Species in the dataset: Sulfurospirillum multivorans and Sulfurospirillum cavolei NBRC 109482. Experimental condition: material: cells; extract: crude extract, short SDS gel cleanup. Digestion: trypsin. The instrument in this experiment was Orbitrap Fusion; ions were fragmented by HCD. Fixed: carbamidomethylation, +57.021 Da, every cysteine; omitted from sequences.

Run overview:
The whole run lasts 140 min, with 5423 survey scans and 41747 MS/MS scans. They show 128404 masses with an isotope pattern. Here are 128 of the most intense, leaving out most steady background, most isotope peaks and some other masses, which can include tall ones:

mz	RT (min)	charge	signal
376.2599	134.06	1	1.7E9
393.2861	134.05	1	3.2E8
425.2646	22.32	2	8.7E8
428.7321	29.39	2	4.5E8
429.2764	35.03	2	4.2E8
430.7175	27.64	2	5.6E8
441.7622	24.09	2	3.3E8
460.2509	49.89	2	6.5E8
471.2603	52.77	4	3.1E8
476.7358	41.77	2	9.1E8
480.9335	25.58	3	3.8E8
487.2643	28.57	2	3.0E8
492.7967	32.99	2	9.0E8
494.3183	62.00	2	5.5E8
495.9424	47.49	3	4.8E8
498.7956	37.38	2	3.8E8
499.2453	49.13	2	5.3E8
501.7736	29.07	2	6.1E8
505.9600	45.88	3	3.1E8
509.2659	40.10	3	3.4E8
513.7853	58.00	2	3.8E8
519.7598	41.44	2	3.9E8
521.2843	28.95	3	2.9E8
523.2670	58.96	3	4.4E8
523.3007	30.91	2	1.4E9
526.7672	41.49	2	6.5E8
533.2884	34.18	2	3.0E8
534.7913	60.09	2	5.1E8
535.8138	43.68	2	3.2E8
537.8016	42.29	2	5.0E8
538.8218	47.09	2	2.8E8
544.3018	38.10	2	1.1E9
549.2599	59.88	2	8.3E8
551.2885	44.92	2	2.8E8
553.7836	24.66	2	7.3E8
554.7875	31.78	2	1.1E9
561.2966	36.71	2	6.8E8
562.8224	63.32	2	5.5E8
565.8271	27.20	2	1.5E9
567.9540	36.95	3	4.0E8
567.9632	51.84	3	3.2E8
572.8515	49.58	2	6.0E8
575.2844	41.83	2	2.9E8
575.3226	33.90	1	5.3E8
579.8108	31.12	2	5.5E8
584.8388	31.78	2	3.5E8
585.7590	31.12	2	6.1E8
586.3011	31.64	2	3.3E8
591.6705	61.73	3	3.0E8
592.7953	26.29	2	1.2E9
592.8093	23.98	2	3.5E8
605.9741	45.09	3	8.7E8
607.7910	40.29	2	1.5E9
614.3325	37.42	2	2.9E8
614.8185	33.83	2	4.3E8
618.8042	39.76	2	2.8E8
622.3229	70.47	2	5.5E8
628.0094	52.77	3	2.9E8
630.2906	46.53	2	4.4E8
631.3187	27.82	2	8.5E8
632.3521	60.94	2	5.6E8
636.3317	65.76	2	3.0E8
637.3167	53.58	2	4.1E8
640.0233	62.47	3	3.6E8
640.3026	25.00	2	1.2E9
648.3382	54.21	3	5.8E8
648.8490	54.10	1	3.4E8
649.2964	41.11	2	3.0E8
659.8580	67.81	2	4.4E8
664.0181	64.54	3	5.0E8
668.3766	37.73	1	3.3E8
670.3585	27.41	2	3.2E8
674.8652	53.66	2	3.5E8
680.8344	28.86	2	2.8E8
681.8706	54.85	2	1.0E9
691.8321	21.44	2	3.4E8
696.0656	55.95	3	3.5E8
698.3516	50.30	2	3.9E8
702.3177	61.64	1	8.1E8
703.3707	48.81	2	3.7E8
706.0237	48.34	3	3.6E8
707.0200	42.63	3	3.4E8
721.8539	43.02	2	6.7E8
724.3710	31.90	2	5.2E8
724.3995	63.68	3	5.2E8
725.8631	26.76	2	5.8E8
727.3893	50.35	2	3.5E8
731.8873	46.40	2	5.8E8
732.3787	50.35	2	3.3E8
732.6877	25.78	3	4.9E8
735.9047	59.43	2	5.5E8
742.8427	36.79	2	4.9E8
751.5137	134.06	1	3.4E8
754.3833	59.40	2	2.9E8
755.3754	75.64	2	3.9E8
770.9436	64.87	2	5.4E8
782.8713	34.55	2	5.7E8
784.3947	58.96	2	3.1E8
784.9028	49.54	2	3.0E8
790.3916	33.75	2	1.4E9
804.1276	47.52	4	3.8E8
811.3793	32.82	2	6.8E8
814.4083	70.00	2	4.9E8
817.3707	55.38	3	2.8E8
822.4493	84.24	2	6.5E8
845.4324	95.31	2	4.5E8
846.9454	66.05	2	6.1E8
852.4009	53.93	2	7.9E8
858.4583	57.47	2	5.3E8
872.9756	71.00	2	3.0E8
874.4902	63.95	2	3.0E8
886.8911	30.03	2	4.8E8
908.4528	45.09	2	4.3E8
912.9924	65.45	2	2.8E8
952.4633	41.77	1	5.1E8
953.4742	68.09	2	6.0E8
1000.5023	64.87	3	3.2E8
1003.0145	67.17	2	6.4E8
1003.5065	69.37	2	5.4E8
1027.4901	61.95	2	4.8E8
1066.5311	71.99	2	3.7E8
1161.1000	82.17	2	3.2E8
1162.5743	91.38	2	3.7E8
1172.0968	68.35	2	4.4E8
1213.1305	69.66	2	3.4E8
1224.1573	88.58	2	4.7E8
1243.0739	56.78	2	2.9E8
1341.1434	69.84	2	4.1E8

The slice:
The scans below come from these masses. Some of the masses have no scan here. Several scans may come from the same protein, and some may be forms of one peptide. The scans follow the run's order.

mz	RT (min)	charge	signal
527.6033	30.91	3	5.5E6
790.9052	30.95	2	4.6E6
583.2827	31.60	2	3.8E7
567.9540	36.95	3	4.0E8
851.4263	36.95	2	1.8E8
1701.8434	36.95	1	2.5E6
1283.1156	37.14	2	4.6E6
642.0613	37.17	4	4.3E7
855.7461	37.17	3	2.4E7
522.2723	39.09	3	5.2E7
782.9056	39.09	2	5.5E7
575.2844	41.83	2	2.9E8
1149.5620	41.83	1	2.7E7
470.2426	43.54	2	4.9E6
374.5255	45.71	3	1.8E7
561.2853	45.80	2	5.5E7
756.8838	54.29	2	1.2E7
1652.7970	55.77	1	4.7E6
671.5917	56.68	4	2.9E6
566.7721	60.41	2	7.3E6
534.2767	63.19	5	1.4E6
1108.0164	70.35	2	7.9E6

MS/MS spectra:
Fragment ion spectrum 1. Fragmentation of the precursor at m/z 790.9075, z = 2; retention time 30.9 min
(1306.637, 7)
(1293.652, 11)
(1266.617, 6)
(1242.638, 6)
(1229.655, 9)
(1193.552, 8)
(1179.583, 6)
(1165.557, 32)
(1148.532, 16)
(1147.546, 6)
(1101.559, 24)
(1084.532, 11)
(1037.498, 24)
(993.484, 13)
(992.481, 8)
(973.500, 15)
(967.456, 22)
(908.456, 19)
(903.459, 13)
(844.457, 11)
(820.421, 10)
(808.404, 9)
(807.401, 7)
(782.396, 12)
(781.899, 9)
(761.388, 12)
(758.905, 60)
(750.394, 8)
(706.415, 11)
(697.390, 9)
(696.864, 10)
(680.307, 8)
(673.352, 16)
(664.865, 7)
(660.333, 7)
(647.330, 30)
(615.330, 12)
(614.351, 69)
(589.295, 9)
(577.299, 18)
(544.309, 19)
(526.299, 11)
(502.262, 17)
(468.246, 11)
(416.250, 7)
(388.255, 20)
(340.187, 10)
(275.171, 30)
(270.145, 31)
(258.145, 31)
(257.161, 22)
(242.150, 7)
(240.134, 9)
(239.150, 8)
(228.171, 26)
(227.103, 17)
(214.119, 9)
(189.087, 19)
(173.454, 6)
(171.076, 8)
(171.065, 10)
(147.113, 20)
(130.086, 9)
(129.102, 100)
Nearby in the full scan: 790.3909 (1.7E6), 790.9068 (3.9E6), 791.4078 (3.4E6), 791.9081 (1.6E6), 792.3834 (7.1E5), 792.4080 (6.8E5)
Fragment ions: y1 +K (147.113), y2 +Q (275.171), y3 +I (388.255), y5 +PE (614.351), y6 +M[+15.9949] (761.388), y7 +F (908.456), y8 +E (1037.498), y9 +Q (1165.557), y10 +K (1293.652), y10(2+) (647.330), y11(2+) +V (696.864), b2 +ST (189.087), b4 +VK (416.250), b5 +Q (544.309), b6 +E (673.352), b7 +F (820.421), b8 +M[+15.9949] (967.456), b10 +PE (1193.552), b11 +I (1306.637), y1-H2O (129.102), y1-NH3 (130.086), y2-H2O (257.161), y2-NH3 (258.145), y6-CH4SO (697.390), y7-CH4SO (844.457), y8-CH4SO (973.500), y9-CH4SO (1101.559), y9-H2O (1147.546), y9-NH3 (1148.532), y10-CH4SO (1229.655), y10-CH4SO(2+) (615.330), y11-CH4SO(2+) (664.865), b2-H2O (171.076), b3-H2O (270.145), b5-H2O (526.299), b8-CH4SO (903.459), b11-CH4SO (1242.638), prec-CH4SO(2+) (758.905), prec-H2O(2+) (781.899), prec-NH3(2+) (782.396), int PE (227.103), int VK (228.171), int IQ (242.150), int PEI (340.187), int PEIQ (468.246)
Best candidate: STVKQEFM[+15.9949]PEIQK 0.99

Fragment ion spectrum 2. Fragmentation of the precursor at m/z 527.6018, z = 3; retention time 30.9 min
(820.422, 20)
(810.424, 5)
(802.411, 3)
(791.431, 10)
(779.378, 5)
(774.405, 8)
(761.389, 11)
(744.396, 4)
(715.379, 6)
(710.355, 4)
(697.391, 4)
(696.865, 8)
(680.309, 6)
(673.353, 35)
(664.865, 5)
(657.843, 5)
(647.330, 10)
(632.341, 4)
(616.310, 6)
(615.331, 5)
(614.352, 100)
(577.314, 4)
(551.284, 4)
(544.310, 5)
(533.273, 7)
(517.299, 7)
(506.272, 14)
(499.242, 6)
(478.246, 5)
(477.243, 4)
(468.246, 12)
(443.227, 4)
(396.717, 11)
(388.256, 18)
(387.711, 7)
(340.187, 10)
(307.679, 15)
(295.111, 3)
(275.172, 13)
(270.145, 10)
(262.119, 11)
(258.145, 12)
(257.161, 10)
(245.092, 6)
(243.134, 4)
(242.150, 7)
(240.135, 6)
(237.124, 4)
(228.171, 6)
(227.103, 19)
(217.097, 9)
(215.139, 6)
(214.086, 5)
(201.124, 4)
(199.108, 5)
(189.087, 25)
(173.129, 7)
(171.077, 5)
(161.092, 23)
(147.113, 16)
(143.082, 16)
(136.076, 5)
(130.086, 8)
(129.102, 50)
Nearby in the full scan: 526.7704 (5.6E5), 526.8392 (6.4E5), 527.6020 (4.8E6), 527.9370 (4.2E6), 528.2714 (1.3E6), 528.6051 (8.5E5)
The same neutral mass as scan 1, at another charge and at about the same time. Shared peaks include scan 1's b7, y1, y2, y3, y5, y6, y10(2+) and y11(2+).
Fragment ions: y1 +K (147.113), y2 +Q (275.172), y3 +I (388.256), y4 +E (517.299), y5 +P (614.352), y5(2+) (307.679), y6 +M[+15.9949] (761.389), y10(2+) (647.330), y11(2+) +V (696.865), b2 +ST (189.087), b5 +VKQ (544.310), b6 +E (673.353), b7 +F (820.422), y1-H2O (129.102), y1-NH3 (130.086), y2-H2O (257.161), y2-NH3 (258.145), y6-CH4SO (697.391), y10-CH4SO(2+) (615.331), y11-CH4SO(2+) (664.865), b2-H2O (171.077), b3-H2O (270.145), b7-H2O (802.411), a2 (161.092), prec-CH4SO(3+) (506.272), int TV-CO (173.129), int PE-CO (199.108), int TV (201.124), int EI-CO (215.139), int PE (227.103), int VK (228.171), int IQ (242.150), int EI (243.134), int FM[+15.9949] (295.111), int PEI (340.187), int PEIQ (468.246), int KQEF (533.273)
Best candidate: STVKQEFM[+15.9949]PEIQK 0.90

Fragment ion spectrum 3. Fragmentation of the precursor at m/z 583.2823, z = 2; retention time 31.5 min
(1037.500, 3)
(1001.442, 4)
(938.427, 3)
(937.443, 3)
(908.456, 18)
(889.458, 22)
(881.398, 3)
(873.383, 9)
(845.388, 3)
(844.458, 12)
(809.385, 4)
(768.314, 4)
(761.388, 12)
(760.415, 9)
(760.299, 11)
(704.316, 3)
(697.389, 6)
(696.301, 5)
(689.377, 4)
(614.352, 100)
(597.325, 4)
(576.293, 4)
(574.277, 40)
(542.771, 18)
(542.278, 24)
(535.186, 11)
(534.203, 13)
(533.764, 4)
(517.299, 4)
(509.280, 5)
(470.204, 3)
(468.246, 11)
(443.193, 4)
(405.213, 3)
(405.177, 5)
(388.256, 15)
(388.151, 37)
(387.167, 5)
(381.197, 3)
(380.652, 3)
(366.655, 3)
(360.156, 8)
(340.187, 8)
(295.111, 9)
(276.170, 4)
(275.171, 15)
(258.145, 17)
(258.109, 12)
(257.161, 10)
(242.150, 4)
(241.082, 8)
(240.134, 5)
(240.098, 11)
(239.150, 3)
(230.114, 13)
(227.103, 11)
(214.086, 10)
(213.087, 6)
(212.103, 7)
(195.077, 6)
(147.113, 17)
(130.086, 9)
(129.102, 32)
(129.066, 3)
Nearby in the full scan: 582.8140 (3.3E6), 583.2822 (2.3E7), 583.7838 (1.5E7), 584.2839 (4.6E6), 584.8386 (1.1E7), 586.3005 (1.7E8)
Relative to scan 2, this peptide measures about 415.23 Da lighter. Shared peaks include scan 2's y1, y2, y3, y4, y5 and y6.
Fragment ions: y1 +K (147.113), y2 +Q (275.171), y3 +I (388.256), y4 +E (517.299), y5 +P (614.352), y6 +M[+15.9949] (761.388), y6(2+) (381.197), y7 +F (908.456), y8 +E (1037.500), b2 +QE (258.109), b3 +F (405.177), y1-H2O (129.102), y1-NH3 (130.086), y2-H2O (257.161), y2-NH3 (258.145), y5-NH3 (597.325), y6-CH4SO (697.389), y7-CH4SO (844.458), b2-H2O (240.098), b2-NH3 (241.082), b3-H2O (387.167), b3-NH3 (388.151), b4-H2O (534.203), b4-NH3 (535.186), b6-H2O (760.299), b7-H2O (873.383), b8-H2O (1001.442), a2 (230.114), prec-H2O(2+) (574.277), int PE (227.103), int IQ (242.150), int FM[+15.9949] (295.111), int PEI (340.187), int PEIQ (468.246)
Best candidate: QEFM[+15.9949]PEIQK 0.99
Further peaks fit a co-eluting peptide: FKEALQCIR/2 at m/z 582.81, with b2 (276.170), b3 (405.213), y4 (576.293), y5 (689.377), y6 (760.415), y7 (889.458)

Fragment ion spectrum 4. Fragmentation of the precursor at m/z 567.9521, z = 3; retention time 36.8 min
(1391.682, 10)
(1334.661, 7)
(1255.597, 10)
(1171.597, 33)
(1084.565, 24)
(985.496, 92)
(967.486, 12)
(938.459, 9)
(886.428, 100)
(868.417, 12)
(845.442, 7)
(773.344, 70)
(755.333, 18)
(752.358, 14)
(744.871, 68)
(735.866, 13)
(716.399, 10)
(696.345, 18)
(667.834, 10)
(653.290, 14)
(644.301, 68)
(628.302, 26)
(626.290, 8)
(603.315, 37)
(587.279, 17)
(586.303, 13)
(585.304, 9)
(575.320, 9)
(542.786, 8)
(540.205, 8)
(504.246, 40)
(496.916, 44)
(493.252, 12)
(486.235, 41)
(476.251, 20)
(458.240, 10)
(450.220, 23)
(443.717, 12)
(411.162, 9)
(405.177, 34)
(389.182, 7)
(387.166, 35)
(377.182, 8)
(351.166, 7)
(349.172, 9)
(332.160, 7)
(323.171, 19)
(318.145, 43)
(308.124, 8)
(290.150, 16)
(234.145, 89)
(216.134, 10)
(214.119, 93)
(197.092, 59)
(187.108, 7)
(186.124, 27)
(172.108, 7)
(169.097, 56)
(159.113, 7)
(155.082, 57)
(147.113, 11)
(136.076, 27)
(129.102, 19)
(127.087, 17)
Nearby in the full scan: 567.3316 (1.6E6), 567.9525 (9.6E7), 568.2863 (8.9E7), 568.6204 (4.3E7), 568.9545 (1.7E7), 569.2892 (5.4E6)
Fragment ions: y1 +K (147.113), y2 +S (234.145), y3 +D (349.172), y4 +T (450.220), y5 +H (587.279), y6 +G (644.301), y7 +E (773.344), y8 +L (886.428), y8(2+) (443.717), y9 +V (985.496), y9(2+) (493.252), y10 +V (1084.565), y10(2+) (542.786), y11 +S (1171.597), y11(2+) (586.303), y12 +Y (1334.661), y12(2+) (667.834), y13 +G (1391.682), y13(2+) (696.345), y14(2+) +P (744.871), y14(3+) (496.916), b2 +VN (214.119), y1-H2O (129.102), y2-H2O (216.134), y6-H2O (626.290), y7-H2O (755.333), y8-H2O (868.417), y9-H2O (967.486), y14-H2O(2+) (735.866), b2-NH3 (197.092), b4-NH3 (351.166), a2 (186.124), int PG-CO (127.087), int PG (155.082), int SV-CO (159.113), int SV-H2O (169.097), int SV (187.108), int GYS (308.124), int PGY (318.145), int PGYS (405.177), int GHTD (411.162), int PGYSV (504.246), int PGYSVV (603.315), immonium Y (136.076)
Best candidate: VNPGYSVVLEGHTDSK 0.99

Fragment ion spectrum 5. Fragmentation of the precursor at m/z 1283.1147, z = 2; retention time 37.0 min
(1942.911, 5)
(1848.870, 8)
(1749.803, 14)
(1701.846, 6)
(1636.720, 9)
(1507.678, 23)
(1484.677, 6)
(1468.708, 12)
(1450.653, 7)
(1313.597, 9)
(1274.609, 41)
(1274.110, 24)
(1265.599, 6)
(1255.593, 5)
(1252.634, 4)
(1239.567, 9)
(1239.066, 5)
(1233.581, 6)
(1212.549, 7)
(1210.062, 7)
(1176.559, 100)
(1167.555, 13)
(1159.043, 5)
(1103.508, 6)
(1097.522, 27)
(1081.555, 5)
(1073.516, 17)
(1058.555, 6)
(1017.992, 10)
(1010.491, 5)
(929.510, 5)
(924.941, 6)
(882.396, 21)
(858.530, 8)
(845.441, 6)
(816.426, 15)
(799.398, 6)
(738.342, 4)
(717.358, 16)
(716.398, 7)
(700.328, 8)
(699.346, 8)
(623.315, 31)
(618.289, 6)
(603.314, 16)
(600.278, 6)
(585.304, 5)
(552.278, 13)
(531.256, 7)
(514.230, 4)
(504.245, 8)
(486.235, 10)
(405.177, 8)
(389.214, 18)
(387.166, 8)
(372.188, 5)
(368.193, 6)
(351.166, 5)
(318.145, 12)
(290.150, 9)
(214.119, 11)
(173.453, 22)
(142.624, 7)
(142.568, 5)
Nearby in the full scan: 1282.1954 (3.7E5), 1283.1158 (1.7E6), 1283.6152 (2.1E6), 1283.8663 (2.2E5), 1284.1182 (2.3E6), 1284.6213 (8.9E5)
Relative to scan 4, the neutral mass is about 863.38 Da heavier. Shared peaks include that scan's b2. Moved by the same mass: scan 4's y1 to 1010.491 (y9 here), y2 to 1097.522 (y10 here), y3 to 1212.549 (y11 here), y4 to 1313.597 (y12 here), y5 to 1450.653 (y13 here).
Fragment ions: y3 +NQK (389.214), y4 +Y (552.278), y5 +A (623.315), y6 +D (738.342), y8 +GS (882.396), y9 +K (1010.491), y10 +S (1097.522), y11 +D (1212.549), y12 +T (1313.597), y13 +H (1450.653), y14 +G (1507.678), y15 +E (1636.720), y16 +L (1749.803), y17 +V (1848.870), y17(2+) (924.941), y19(2+) +SV (1017.992), y22(2+) +PGY (1176.559), y23(2+) +N (1233.581), b2 +VN (214.119), b4 +PG (368.193), b5 +Y (531.256), b6 +S (618.289), b7 +V (717.358), b8 +V (816.426), b9 +L (929.510), b10 +E (1058.555), b12 +GH (1252.634), b14 +TD (1468.708), b19 (1942.911), b23(2+) (1210.062), y3-NH3 (372.188), y22-H2O(2+) (1167.555), b4-NH3 (351.166), b5-NH3 (514.230), b6-H2O (600.278), b7-H2O (699.346), b7-NH3 (700.328), b8-NH3 (799.398), prec-H2O(2+) (1274.110), prec-NH3(2+) (1274.609), int PGY (318.145), int PGYS (405.177), int PGYSV (504.245), int PGYSVV (603.314)
Best candidate: VNPGYSVVLEGHTDSKGSDAYNQK 0.99

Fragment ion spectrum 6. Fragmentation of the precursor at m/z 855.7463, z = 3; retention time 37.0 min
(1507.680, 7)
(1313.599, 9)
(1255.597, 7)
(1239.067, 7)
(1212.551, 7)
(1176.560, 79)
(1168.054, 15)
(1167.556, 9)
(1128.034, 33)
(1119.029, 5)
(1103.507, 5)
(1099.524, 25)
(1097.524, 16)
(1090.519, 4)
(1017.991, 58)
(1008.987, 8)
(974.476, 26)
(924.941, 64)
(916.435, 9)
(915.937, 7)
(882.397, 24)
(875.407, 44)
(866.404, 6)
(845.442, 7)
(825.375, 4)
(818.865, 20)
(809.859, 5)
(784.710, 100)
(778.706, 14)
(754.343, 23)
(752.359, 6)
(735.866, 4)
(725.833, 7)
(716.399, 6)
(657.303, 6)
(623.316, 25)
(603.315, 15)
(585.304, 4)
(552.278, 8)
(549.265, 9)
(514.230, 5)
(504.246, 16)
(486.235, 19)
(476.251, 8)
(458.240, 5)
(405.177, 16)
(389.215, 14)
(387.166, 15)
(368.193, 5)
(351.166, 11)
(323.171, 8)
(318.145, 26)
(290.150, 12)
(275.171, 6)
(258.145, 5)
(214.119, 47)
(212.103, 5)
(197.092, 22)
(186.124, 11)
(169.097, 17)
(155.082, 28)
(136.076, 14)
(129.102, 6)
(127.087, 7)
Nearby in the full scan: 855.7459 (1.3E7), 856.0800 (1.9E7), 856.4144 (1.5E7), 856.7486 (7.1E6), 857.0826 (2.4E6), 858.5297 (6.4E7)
Same neutral mass as scan 5, at another charge and at about the same time. Shared peaks include scan 5's y8, y10, y11, y12, y14, y17(2+), y19(2+) and y22(2+).
Fragment ions: y2 +QK (275.171), y3 +N (389.215), y4 +Y (552.278), y5 +A (623.316), y7 +SD (825.375), y8 +G (882.397), y10 +SK (1097.524), y10(2+) (549.265), y11 +D (1212.551), y12 +T (1313.599), y12(2+) (657.303), y13(2+) +H (725.833), y14 +G (1507.680), y14(2+) (754.343), y15(2+) +E (818.865), y16(2+) +L (875.407), y17(2+) +V (924.941), y18(2+) +V (974.476), y19(2+) +S (1017.991), y20(2+) +Y (1099.524), y21(2+) +G (1128.034), y21(3+) (752.359), y22(2+) +P (1176.560), y22(3+) (784.710), b2 +VN (214.119), b4 +PG (368.193), y1-H2O (129.102), y2-NH3 (258.145), y15-H2O(2+) (809.859), y16-H2O(2+) (866.404), y17-H2O(2+) (915.937), y17-NH3(2+) (916.435), y19-H2O(2+) (1008.987), y20-H2O(2+) (1090.519), y21-H2O(2+) (1119.029), y22-H2O(2+) (1167.556), y22-NH3(2+) (1168.054), b2-NH3 (197.092), b4-NH3 (351.166), b5-NH3 (514.230), a2 (186.124), int PG-CO (127.087), int PG (155.082), int NP (212.103), int PGY (318.145), int PGYS (405.177), int PGYSV (504.246), int PGYSVV (603.315), immonium Y (136.076)
Best candidate: VNPGYSVVLEGHTDSKGSDAYNQK 0.99

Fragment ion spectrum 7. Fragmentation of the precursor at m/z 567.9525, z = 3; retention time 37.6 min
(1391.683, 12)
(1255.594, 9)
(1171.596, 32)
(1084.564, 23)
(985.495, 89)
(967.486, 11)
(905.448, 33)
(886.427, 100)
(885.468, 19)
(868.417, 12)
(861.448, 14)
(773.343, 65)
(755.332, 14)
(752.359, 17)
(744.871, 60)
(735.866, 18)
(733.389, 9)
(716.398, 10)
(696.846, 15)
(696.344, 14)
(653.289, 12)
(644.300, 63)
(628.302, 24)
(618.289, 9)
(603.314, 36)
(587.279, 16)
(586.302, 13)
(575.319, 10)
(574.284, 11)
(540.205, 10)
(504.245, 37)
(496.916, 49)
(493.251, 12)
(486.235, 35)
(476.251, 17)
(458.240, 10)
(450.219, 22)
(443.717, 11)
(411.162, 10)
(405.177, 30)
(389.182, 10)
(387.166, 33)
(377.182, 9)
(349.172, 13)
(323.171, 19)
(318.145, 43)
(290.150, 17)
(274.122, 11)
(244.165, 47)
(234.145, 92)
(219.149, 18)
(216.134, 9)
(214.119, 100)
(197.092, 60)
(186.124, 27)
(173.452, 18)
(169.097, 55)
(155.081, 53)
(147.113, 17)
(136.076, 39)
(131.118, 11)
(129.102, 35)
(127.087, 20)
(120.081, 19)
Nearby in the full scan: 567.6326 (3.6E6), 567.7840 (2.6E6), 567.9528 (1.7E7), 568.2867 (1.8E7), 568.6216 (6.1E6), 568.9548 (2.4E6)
The same precursor as scan 4. Recurring here: that scan's y9(2+), y10, y11, y11(2+), y13, y13(2+), y14(2+) and y14(3+).
Fragment ions: y1 +K (147.113), y2 +S (234.145), y3 +D (349.172), y4 +T (450.219), y5 +H (587.279), y6 +G (644.300), y7 +E (773.343), y8 +L (886.427), y8(2+) (443.717), y9 +V (985.495), y9(2+) (493.251), y10 +V (1084.564), y11 +S (1171.596), y11(2+) (586.302), y13 +GY (1391.683), y13(2+) (696.344), y14(2+) +P (744.871), y14(3+) (496.916), b2 +VN (214.119), b6 (618.289), y1-H2O (129.102), y2-H2O (216.134), y7-H2O (755.332), y8-H2O (868.417), y9-H2O (967.486), y14-H2O(2+) (735.866), b2-NH3 (197.092), a2 (186.124), int PG-CO (127.087), int PG (155.081), int PGY (318.145), int PGYS (405.177), int GHTD (411.162), int PGYSV (504.245), int PGYSVV (603.314), immonium Y (136.076), y13(2+) 13C (696.846)
Best candidate: VNPGYSVVLEGHTDSK 0.99

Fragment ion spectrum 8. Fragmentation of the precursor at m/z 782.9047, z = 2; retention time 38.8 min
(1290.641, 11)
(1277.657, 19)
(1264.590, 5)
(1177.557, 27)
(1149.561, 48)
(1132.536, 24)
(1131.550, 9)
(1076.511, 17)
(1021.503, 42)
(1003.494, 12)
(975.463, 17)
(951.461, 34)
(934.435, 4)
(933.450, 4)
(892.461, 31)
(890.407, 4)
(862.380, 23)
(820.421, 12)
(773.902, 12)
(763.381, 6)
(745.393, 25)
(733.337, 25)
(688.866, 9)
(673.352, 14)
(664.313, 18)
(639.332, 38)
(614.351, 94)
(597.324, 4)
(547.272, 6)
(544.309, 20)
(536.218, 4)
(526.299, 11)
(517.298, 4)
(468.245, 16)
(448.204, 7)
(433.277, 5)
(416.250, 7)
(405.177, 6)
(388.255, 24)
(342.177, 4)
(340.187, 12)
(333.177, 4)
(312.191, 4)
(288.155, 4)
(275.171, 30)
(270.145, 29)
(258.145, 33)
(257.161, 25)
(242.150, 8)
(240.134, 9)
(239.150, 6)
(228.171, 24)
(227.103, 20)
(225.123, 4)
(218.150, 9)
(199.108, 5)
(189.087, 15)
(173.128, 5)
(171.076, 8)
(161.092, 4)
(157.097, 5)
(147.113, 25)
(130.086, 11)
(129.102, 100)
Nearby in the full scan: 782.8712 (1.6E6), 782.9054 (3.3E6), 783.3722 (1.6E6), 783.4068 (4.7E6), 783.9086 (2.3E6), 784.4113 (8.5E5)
Against scan 2, this peptide measures about 15.99 Da lighter. Shared peaks include scan 2's b5, b6, b7, y1, y2, y3, y4 and y5. Shifted by that mass, divided by the ion's charge: that scan's y6 to 745.393, y10(2+) to 639.332, y11(2+) to 688.866.
Fragment ions: y1 +K (147.113), y2 +Q (275.171), y3 +I (388.255), y4 +E (517.298), y5 +P (614.351), y6 +M (745.393), y7 +F (892.461), y8 +E (1021.503), y9 +Q (1149.561), y10 +K (1277.657), y10(2+) (639.332), y11(2+) +V (688.866), b2 +ST (189.087), b3 +V (288.155), b4 +K (416.250), b5 +Q (544.309), b6 +E (673.352), b7 +F (820.421), b8 +M (951.461), b10 +PE (1177.557), b11 +I (1290.641), y1-H2O (129.102), y1-NH3 (130.086), y2-H2O (257.161), y2-NH3 (258.145), y5-NH3 (597.324), y8-H2O (1003.494), y9-H2O (1131.550), y9-NH3 (1132.536), b2-H2O (171.076), b3-H2O (270.145), b5-H2O (526.299), b8-H2O (933.450), b8-NH3 (934.435), a2 (161.092), prec-H2O(2+) (773.902), int PE-CO (199.108), int PE (227.103), int VK (228.171), int IQ (242.150), int PEI (340.187), int QEF (405.177), int PEIQ (468.245), int QEFM (536.218)
Best candidate: STVKQEFMPEIQK 0.99
Further peaks fit a co-eluting peptide: VGSGSTTLEGEVDDAK/2 at m/z 782.87, with b2 (157.097), y2 (218.150), y3 (333.177), y4 (448.204), y5 (547.272), y7 (733.337), y8 (862.380), y9 (975.463), y10 (1076.511), y12 (1264.590)

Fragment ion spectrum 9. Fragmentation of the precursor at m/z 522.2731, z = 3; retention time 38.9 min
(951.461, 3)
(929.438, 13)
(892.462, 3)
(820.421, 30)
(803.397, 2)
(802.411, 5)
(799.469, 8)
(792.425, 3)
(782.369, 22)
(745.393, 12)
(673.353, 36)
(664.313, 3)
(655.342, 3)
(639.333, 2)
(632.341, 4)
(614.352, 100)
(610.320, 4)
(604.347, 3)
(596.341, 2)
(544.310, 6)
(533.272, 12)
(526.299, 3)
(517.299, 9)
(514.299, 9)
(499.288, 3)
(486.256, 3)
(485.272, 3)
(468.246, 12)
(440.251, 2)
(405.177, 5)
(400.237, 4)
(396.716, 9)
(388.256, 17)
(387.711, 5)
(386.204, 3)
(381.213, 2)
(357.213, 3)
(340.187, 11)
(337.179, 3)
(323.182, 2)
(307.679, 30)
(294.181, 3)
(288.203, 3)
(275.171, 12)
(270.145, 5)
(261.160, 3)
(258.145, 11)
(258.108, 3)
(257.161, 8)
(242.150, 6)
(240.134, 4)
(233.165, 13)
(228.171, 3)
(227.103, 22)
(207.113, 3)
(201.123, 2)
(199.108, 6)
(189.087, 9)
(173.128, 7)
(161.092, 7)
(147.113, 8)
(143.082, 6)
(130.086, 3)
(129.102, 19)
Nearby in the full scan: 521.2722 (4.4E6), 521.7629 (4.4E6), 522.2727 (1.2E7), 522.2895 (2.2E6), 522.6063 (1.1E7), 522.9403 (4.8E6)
The same neutral mass as scan 8, in a different charge state and at about the same time. Recurring here: that scan's y1, y2, y3, y4, y5, y6, y7 and y10(2+).
Fragment ions: y1 +K (147.113), y2 +Q (275.171), y3 +I (388.256), y4 +E (517.299), y5 +P (614.352), y5(2+) (307.679), y6 +M (745.393), y7 +F (892.462), y10(2+) +KQE (639.333), b2 +ST (189.087), b5 +VKQ (544.310), b6 +E (673.353), b6(2+) (337.179), b7 +F (820.421), b8 +M (951.461), y1-H2O (129.102), y1-NH3 (130.086), y2-H2O (257.161), y2-NH3 (258.145), y4-H2O (499.288), y5-H2O (596.341), b3-H2O (270.145), b5-H2O (526.299), b6-H2O (655.342), b7-H2O (802.411), b7-NH3 (803.397), a2 (161.092), a7 (792.425), int TV-CO (173.128), int PE-CO (199.108), int TV (201.123), int PE (227.103), int VK (228.171), int IQ (242.150), int QE (258.108), int PEI (340.187), int KQE (386.204), int QEF (405.177), int PEIQ (468.246), int VKQE (485.272), int KQEF (533.272)
Best candidate: STVKQEFMPEIQK 0.99
Further peaks fit a co-eluting peptide: IFGDTQSFK/2 at m/z 521.76, with b2 (261.160), y2 (294.181), y3 (381.213), y5 (610.320), y7 (782.369), y8 (929.438)

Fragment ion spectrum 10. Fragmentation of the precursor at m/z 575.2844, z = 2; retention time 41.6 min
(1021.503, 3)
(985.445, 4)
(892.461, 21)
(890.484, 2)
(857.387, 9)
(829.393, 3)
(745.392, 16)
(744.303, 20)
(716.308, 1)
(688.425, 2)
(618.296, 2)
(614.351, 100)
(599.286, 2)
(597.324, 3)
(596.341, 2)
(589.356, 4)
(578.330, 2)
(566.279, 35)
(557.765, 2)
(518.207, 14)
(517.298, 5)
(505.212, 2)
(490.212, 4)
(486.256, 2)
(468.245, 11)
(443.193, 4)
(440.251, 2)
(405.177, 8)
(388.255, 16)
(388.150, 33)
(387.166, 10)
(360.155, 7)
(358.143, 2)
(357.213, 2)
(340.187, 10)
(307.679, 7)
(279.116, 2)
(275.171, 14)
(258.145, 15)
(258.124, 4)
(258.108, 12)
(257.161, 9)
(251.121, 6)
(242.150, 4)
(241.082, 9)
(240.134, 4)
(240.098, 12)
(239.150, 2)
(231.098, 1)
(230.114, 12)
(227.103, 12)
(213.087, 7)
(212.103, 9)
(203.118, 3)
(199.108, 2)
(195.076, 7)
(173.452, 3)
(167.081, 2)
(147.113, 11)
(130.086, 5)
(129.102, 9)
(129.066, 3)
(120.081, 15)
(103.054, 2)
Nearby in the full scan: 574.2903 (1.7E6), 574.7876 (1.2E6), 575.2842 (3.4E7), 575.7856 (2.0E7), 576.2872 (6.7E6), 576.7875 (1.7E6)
Relative to scan 3, the neutral mass is about 16.00 Da lighter. Shared peaks include that scan's b2, b3, y1, y2, y3, y4 and y5. Moved by the same mass: that scan's y6 to 745.392, y7 to 892.461, y8 to 1021.503.
Fragment ions: y1 +K (147.113), y2 +Q (275.171), y3 +I (388.255), y4 +E (517.298), y5 +P (614.351), y5(2+) (307.679), y6 +M (745.392), y7 +F (892.461), y8 +E (1021.503), b2 +QE (258.108), b3 +F (405.177), y1-H2O (129.102), y1-NH3 (130.086), y2-H2O (257.161), y2-NH3 (258.145), y5-H2O (596.341), y5-NH3 (597.324), b2-H2O (240.098), b2-NH3 (241.082), b3-H2O (387.166), b3-NH3 (388.150), b4-H2O (518.207), b6-H2O (744.303), b7-H2O (857.387), b8-H2O (985.445), a2 (230.114), prec-H2O(2+) (566.279), int PE-CO (199.108), int PE (227.103), int IQ (242.150), int FM-CO (251.121), int FM (279.116), int PEI (340.187), int MPE (358.143), int PEIQ (468.245), int EFMP (505.212), immonium F (120.081)
Best candidate: QEFMPEIQK 0.99

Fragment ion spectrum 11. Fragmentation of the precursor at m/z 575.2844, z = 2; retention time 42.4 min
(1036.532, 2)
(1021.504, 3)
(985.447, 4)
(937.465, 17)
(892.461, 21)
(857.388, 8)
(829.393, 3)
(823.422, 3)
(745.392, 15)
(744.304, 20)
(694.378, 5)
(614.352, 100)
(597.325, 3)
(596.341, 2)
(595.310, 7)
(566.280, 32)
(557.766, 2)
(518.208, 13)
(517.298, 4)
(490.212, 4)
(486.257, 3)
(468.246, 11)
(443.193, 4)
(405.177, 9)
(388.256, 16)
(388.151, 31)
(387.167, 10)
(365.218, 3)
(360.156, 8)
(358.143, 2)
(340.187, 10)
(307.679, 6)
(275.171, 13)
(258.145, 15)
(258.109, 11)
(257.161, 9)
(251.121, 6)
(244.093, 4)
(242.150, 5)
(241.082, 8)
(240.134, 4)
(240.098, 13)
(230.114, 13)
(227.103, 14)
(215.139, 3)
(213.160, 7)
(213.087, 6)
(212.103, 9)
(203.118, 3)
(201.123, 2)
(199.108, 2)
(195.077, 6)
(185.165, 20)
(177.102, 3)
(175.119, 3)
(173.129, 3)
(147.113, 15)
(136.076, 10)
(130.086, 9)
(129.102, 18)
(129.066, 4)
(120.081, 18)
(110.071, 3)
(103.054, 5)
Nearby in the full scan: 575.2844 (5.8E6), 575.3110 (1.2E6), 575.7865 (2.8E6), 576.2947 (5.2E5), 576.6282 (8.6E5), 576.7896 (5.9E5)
The same precursor as scan 10. Shared peaks include that scan's y2, y3, y4, y5, y5(2+), y6, y7 and y8.
Fragment ions: y1 +K (147.113), y2 +Q (275.171), y3 +I (388.256), y4 +E (517.298), y5 +P (614.352), y5(2+) (307.679), y6 +M (745.392), y7 +F (892.461), y8 +E (1021.504), b2 +QE (258.109), b3 +F (405.177), y1-H2O (129.102), y1-NH3 (130.086), y2-H2O (257.161), y2-NH3 (258.145), y5-H2O (596.341), y5-NH3 (597.325), b2-H2O (240.098), b2-NH3 (241.082), b3-H2O (387.167), b3-NH3 (388.151), b4-H2O (518.208), b6-H2O (744.304), b7-H2O (857.388), b8-H2O (985.447), a2 (230.114), prec-H2O(2+) (566.280), int PE-CO (199.108), int PE (227.103), int IQ (242.150), int PEI (340.187), int MPE (358.143), int PEIQ (468.246), immonium F (120.081)
Best candidate: QEFMPEIQK 0.99

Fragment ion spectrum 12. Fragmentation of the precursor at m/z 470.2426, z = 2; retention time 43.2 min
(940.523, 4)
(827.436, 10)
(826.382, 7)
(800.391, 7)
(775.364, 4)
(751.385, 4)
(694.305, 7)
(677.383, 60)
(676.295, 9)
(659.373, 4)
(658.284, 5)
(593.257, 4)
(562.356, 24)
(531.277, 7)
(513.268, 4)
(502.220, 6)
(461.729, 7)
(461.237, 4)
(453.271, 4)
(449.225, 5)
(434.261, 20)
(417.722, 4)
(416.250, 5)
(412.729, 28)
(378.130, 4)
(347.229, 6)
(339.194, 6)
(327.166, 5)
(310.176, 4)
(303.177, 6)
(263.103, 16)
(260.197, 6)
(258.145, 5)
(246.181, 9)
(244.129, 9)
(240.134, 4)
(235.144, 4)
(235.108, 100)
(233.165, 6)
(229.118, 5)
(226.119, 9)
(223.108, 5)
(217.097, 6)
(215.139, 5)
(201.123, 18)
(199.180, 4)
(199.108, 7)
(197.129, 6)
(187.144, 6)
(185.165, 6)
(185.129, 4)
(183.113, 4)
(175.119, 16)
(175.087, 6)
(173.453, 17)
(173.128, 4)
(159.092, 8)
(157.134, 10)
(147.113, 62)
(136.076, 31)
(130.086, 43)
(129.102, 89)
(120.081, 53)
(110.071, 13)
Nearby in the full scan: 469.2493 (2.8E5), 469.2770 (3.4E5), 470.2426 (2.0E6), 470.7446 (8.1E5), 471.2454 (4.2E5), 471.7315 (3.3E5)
Fragment ions: y1 +K (147.113), y2 +V (246.181), y3 +T (347.229), y4 +S (434.261), y5 +K (562.356), y6 +D (677.383), y6(2+) (339.194), y7(2+) +F (412.729), b2 +DF (263.103), b3 +D (378.130), b5 +KS (593.257), b6 +T (694.305), y1-H2O (129.102), y1-NH3 (130.086), y4-H2O (416.250), y6-H2O (659.373), b6-H2O (676.295), b7-H2O (775.364), a2 (235.108), prec-H2O(2+) (461.237), prec-NH3(2+) (461.729), int TV-CO (173.128), int TV-H2O (183.113), int TV (201.123), int DK (244.129), immonium F (120.081)
Best candidate: DFDKSTVK 0.99

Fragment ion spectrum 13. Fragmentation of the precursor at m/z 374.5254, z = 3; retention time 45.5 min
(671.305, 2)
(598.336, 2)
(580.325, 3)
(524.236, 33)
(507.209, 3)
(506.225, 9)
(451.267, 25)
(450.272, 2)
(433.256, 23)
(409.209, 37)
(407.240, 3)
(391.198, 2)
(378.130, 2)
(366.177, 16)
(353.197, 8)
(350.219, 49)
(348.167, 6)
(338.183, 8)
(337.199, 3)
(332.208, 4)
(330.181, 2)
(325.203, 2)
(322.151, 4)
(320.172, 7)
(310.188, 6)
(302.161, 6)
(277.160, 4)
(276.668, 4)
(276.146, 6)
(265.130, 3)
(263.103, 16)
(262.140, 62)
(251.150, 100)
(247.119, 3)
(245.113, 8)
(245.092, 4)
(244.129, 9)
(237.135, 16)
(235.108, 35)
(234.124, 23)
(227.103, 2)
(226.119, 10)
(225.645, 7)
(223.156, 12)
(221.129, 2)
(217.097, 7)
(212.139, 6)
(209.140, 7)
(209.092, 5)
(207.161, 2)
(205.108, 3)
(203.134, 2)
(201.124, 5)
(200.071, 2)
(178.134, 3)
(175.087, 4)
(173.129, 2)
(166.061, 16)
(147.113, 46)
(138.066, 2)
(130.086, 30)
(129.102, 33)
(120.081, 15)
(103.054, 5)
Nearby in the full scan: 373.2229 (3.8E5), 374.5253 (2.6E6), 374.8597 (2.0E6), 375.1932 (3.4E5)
Fragment ions: y1 +K (147.113), y2 +D (262.140), y3 +F (409.209), y3(2+) (205.108), y4 +D (524.236), y5 +F (671.305), b2 +LH (251.150), b3 +V (350.219), b4 +T (451.267), b5 +F (598.336), y1-H2O (129.102), y1-NH3 (130.086), y2-H2O (244.129), y2-NH3 (245.113), y3-H2O (391.198), y4-H2O (506.225), y4-NH3 (507.209), b3-H2O (332.208), b4-H2O (433.256), b5-H2O (580.325), a2 (223.156), int VT-CO (173.129), int VT (201.124), int HV-CO (209.140), int FD-CO (235.108), int HV (237.135), int FD (263.103), int HVT-H2O (320.172), int HVT (338.183), int DFD (378.130), immonium F (120.081)
Best candidate: LHVTFDFDK 0.99

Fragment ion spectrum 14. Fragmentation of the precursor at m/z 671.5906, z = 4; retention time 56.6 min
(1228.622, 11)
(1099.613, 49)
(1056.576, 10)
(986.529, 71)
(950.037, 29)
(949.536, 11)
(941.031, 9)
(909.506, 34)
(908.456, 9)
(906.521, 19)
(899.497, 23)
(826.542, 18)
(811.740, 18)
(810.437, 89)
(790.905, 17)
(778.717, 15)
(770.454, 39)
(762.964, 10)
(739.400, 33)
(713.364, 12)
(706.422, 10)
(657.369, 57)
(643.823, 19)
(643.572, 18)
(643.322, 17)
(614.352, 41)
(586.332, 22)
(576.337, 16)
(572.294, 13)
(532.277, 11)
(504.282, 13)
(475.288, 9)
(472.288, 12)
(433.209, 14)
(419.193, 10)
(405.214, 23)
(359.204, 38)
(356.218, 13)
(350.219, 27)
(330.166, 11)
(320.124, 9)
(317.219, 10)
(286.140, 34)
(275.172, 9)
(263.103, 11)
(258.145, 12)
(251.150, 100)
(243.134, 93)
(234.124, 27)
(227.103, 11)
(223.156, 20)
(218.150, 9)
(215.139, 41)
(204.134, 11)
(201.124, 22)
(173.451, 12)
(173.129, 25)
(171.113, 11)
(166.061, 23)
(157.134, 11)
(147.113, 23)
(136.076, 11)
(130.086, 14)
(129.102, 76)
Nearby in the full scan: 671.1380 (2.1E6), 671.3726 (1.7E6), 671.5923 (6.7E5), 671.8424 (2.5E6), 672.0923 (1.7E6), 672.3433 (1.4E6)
Relative to scan 1, this peptide measures about 1102.53 Da heavier. Recurring here: scan 1's y1, y2, y5 and y7.
Fragment ions: y1 +K (147.113), y2 +Q (275.172), y5 +PEI (614.352), y7 +FM[+15.9949] (908.456), y13(2+) (790.905), y19(3+) (778.717), y20(3+) +V (811.740), y21(4+) +H (643.322), b2 +LH (251.150), b3 +V (350.219), b6 +TFD (713.364), y1-H2O (129.102), y1-NH3 (130.086), y2-NH3 (258.145), a2 (223.156), y21(4+) 13C (643.572), y21(4+) 13C2 (643.823)
Best candidate: LHVTFDFDKSTVKQEFM[+15.9949]PEIQK 0.90

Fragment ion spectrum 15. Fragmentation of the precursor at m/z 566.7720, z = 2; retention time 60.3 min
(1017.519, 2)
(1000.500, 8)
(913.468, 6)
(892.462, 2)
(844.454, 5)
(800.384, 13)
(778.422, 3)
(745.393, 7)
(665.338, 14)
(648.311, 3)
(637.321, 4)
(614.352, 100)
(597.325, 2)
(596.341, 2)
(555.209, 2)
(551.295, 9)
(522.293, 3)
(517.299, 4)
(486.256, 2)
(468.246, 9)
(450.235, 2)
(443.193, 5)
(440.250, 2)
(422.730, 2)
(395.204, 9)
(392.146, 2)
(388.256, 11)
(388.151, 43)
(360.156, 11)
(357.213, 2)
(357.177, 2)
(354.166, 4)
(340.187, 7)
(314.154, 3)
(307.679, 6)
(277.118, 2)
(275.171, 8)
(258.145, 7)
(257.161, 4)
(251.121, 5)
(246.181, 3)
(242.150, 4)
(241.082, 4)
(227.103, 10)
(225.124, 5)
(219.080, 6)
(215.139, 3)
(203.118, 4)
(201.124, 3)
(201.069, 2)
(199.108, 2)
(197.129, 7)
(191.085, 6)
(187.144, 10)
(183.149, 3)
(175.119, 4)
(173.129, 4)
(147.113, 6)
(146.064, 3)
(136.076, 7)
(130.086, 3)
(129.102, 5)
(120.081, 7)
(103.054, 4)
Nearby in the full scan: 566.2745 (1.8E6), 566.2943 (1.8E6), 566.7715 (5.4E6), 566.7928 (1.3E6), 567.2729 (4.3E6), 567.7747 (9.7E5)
Against scan 10, the neutral mass is about 17.02 Da lighter. Shared peaks include that scan's y1, y2, y3, y4, y5, y5(2+), y6 and y7. Shifted by that mass: scan 10's b2 to 241.082, b3 to 388.151.
Fragment ions: y1 +K (147.113), y2 +Q (275.171), y3 +I (388.256), y4 +E (517.299), y5 +P (614.352), y5(2+) (307.679), y6 +M (745.393), y7 +F (892.462), b2 +[-17.0265]-QE (241.082), b3 +F (388.151), y1-H2O (129.102), y1-NH3 (130.086), y2-H2O (257.161), y2-NH3 (258.145), y5-H2O (596.341), y5-NH3 (597.325), a3 (360.156), int PE-CO (199.108), int PE (227.103), int IQ (242.150), int EF (277.118), int PEI (340.187), int PEIQ (468.246), immonium F (120.081)
Best candidate: [-17.0265]-QEFMPEIQK 0.99

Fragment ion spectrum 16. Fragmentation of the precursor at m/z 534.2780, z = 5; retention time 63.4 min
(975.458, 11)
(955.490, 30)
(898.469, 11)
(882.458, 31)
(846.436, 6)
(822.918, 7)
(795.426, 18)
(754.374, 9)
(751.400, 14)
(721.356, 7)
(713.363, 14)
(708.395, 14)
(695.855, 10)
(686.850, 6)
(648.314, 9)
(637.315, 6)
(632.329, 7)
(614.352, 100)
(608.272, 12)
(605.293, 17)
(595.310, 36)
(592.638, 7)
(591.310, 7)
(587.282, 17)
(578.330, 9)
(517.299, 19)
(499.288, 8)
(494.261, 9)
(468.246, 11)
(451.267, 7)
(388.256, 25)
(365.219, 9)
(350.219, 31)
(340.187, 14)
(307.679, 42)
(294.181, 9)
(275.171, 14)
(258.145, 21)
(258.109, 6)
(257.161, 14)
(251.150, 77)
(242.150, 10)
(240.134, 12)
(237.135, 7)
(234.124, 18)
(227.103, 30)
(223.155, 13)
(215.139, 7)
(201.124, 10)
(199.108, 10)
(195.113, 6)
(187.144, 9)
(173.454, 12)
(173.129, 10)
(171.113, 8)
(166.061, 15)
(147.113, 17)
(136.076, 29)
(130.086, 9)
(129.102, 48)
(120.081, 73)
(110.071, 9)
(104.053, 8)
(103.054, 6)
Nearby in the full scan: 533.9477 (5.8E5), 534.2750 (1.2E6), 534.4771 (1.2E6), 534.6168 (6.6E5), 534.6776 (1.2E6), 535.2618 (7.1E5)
Compared with scan 14, this peptide measures about 15.98 Da lighter. Recurring here: scan 14's b2, b3, b6, y1, y2 and y5.
Fragment ions: y1 +K (147.113), y2 +Q (275.171), y3 +I (388.256), y4 +E (517.299), y5 +P (614.352), y5(2+) (307.679), b2 +LH (251.150), b3 +V (350.219), b4 +T (451.267), b6 +FD (713.363), b8 +FD (975.458), b12(2+) (695.855), b15(3+) +KQE (592.638), y1-H2O (129.102), y1-NH3 (130.086), y2-H2O (257.161), y2-NH3 (258.145), y4-H2O (499.288), b10-NH3(2+) (587.282), b11-H2O(2+) (637.315), b12-H2O(2+) (686.850), a2 (223.155), int VT-CO (173.129), int PE-CO (199.108), int VT (201.124), int PE (227.103), int HV (237.135), int IQ (242.150), int QE (258.109), int PEI (340.187), int PEIQ (468.246), immonium M (104.053), immonium H (110.071), immonium F (120.081)
Best candidate: LHVTFDFDKSTVKQEFMPEIQK 0.99
Further peaks fit a co-eluting peptide: EKAEFISSLTEAFK/3 at m/z 533.95, with y2 (294.181), y3 (365.219), y4 (494.261), y5 (595.310), b5 (605.293), y6 (708.395), y7 (795.426), y8 (882.458)

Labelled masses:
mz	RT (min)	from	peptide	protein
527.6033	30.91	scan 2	STVKQEFM[+15.9949]PEIQK	Outer membrane peptidoglycan-binding protein (A0AA86ANZ5)
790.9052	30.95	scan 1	STVKQEFM[+15.9949]PEIQK	Outer membrane peptidoglycan-binding protein (A0AA86ANZ5)
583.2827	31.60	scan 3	QEFM[+15.9949]PEIQK	Outer membrane peptidoglycan-binding protein (A0AA86ANZ5)
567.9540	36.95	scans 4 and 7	VNPGYSVVLEGHTDSK	Outer membrane peptidoglycan-binding protein (A0AA86ANZ5)
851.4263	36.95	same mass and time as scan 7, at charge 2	VNPGYSVVLEGHTDSK	Outer membrane peptidoglycan-binding protein (A0AA86ANZ5)
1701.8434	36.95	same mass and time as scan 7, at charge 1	VNPGYSVVLEGHTDSK	Outer membrane peptidoglycan-binding protein (A0AA86ANZ5)
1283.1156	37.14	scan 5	VNPGYSVVLEGHTDSKGSDAYNQK	Outer membrane peptidoglycan-binding protein (A0AA86ANZ5)
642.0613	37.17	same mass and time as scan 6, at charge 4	VNPGYSVVLEGHTDSKGSDAYNQK	Outer membrane peptidoglycan-binding protein (A0AA86ANZ5)
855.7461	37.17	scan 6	VNPGYSVVLEGHTDSKGSDAYNQK	Outer membrane peptidoglycan-binding protein (A0AA86ANZ5)
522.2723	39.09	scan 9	STVKQEFMPEIQK	Outer membrane peptidoglycan-binding protein (A0AA86ANZ5)
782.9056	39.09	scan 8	STVKQEFMPEIQK	Outer membrane peptidoglycan-binding protein (A0AA86ANZ5)
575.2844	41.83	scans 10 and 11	QEFMPEIQK	Outer membrane peptidoglycan-binding protein (A0AA86ANZ5)
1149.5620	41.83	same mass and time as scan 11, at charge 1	QEFMPEIQK	Outer membrane peptidoglycan-binding protein (A0AA86ANZ5)
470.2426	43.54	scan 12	DFDKSTVK	Outer membrane peptidoglycan-binding protein (A0AA86ANZ5)
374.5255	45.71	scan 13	LHVTFDFDK	Outer membrane peptidoglycan-binding protein (A0AA86ANZ5)
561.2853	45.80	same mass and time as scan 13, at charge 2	LHVTFDFDK	Outer membrane peptidoglycan-binding protein (A0AA86ANZ5)
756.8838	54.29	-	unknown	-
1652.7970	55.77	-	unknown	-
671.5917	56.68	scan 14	LHVTFDFDKSTVKQEFM[+15.9949]PEIQK	Outer membrane peptidoglycan-binding protein (A0AA86ANZ5)
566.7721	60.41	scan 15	[-17.0265]-QEFMPEIQK	Outer membrane peptidoglycan-binding protein (A0AA86ANZ5)
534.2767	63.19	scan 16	LHVTFDFDKSTVKQEFMPEIQK	Outer membrane peptidoglycan-binding protein (A0AA86ANZ5)
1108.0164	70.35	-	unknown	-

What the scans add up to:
- Scans 1, 2, 3, 4, 5, 6, 7, 8, 9, 10, 11, 12, 13, 14, 15 and 16: 7 peptides of Outer membrane peptidoglycan-binding protein (SMUL_2633, A0AA86ANZ5). These scans cover residues 230-251 and 258-281 of its 336 residues.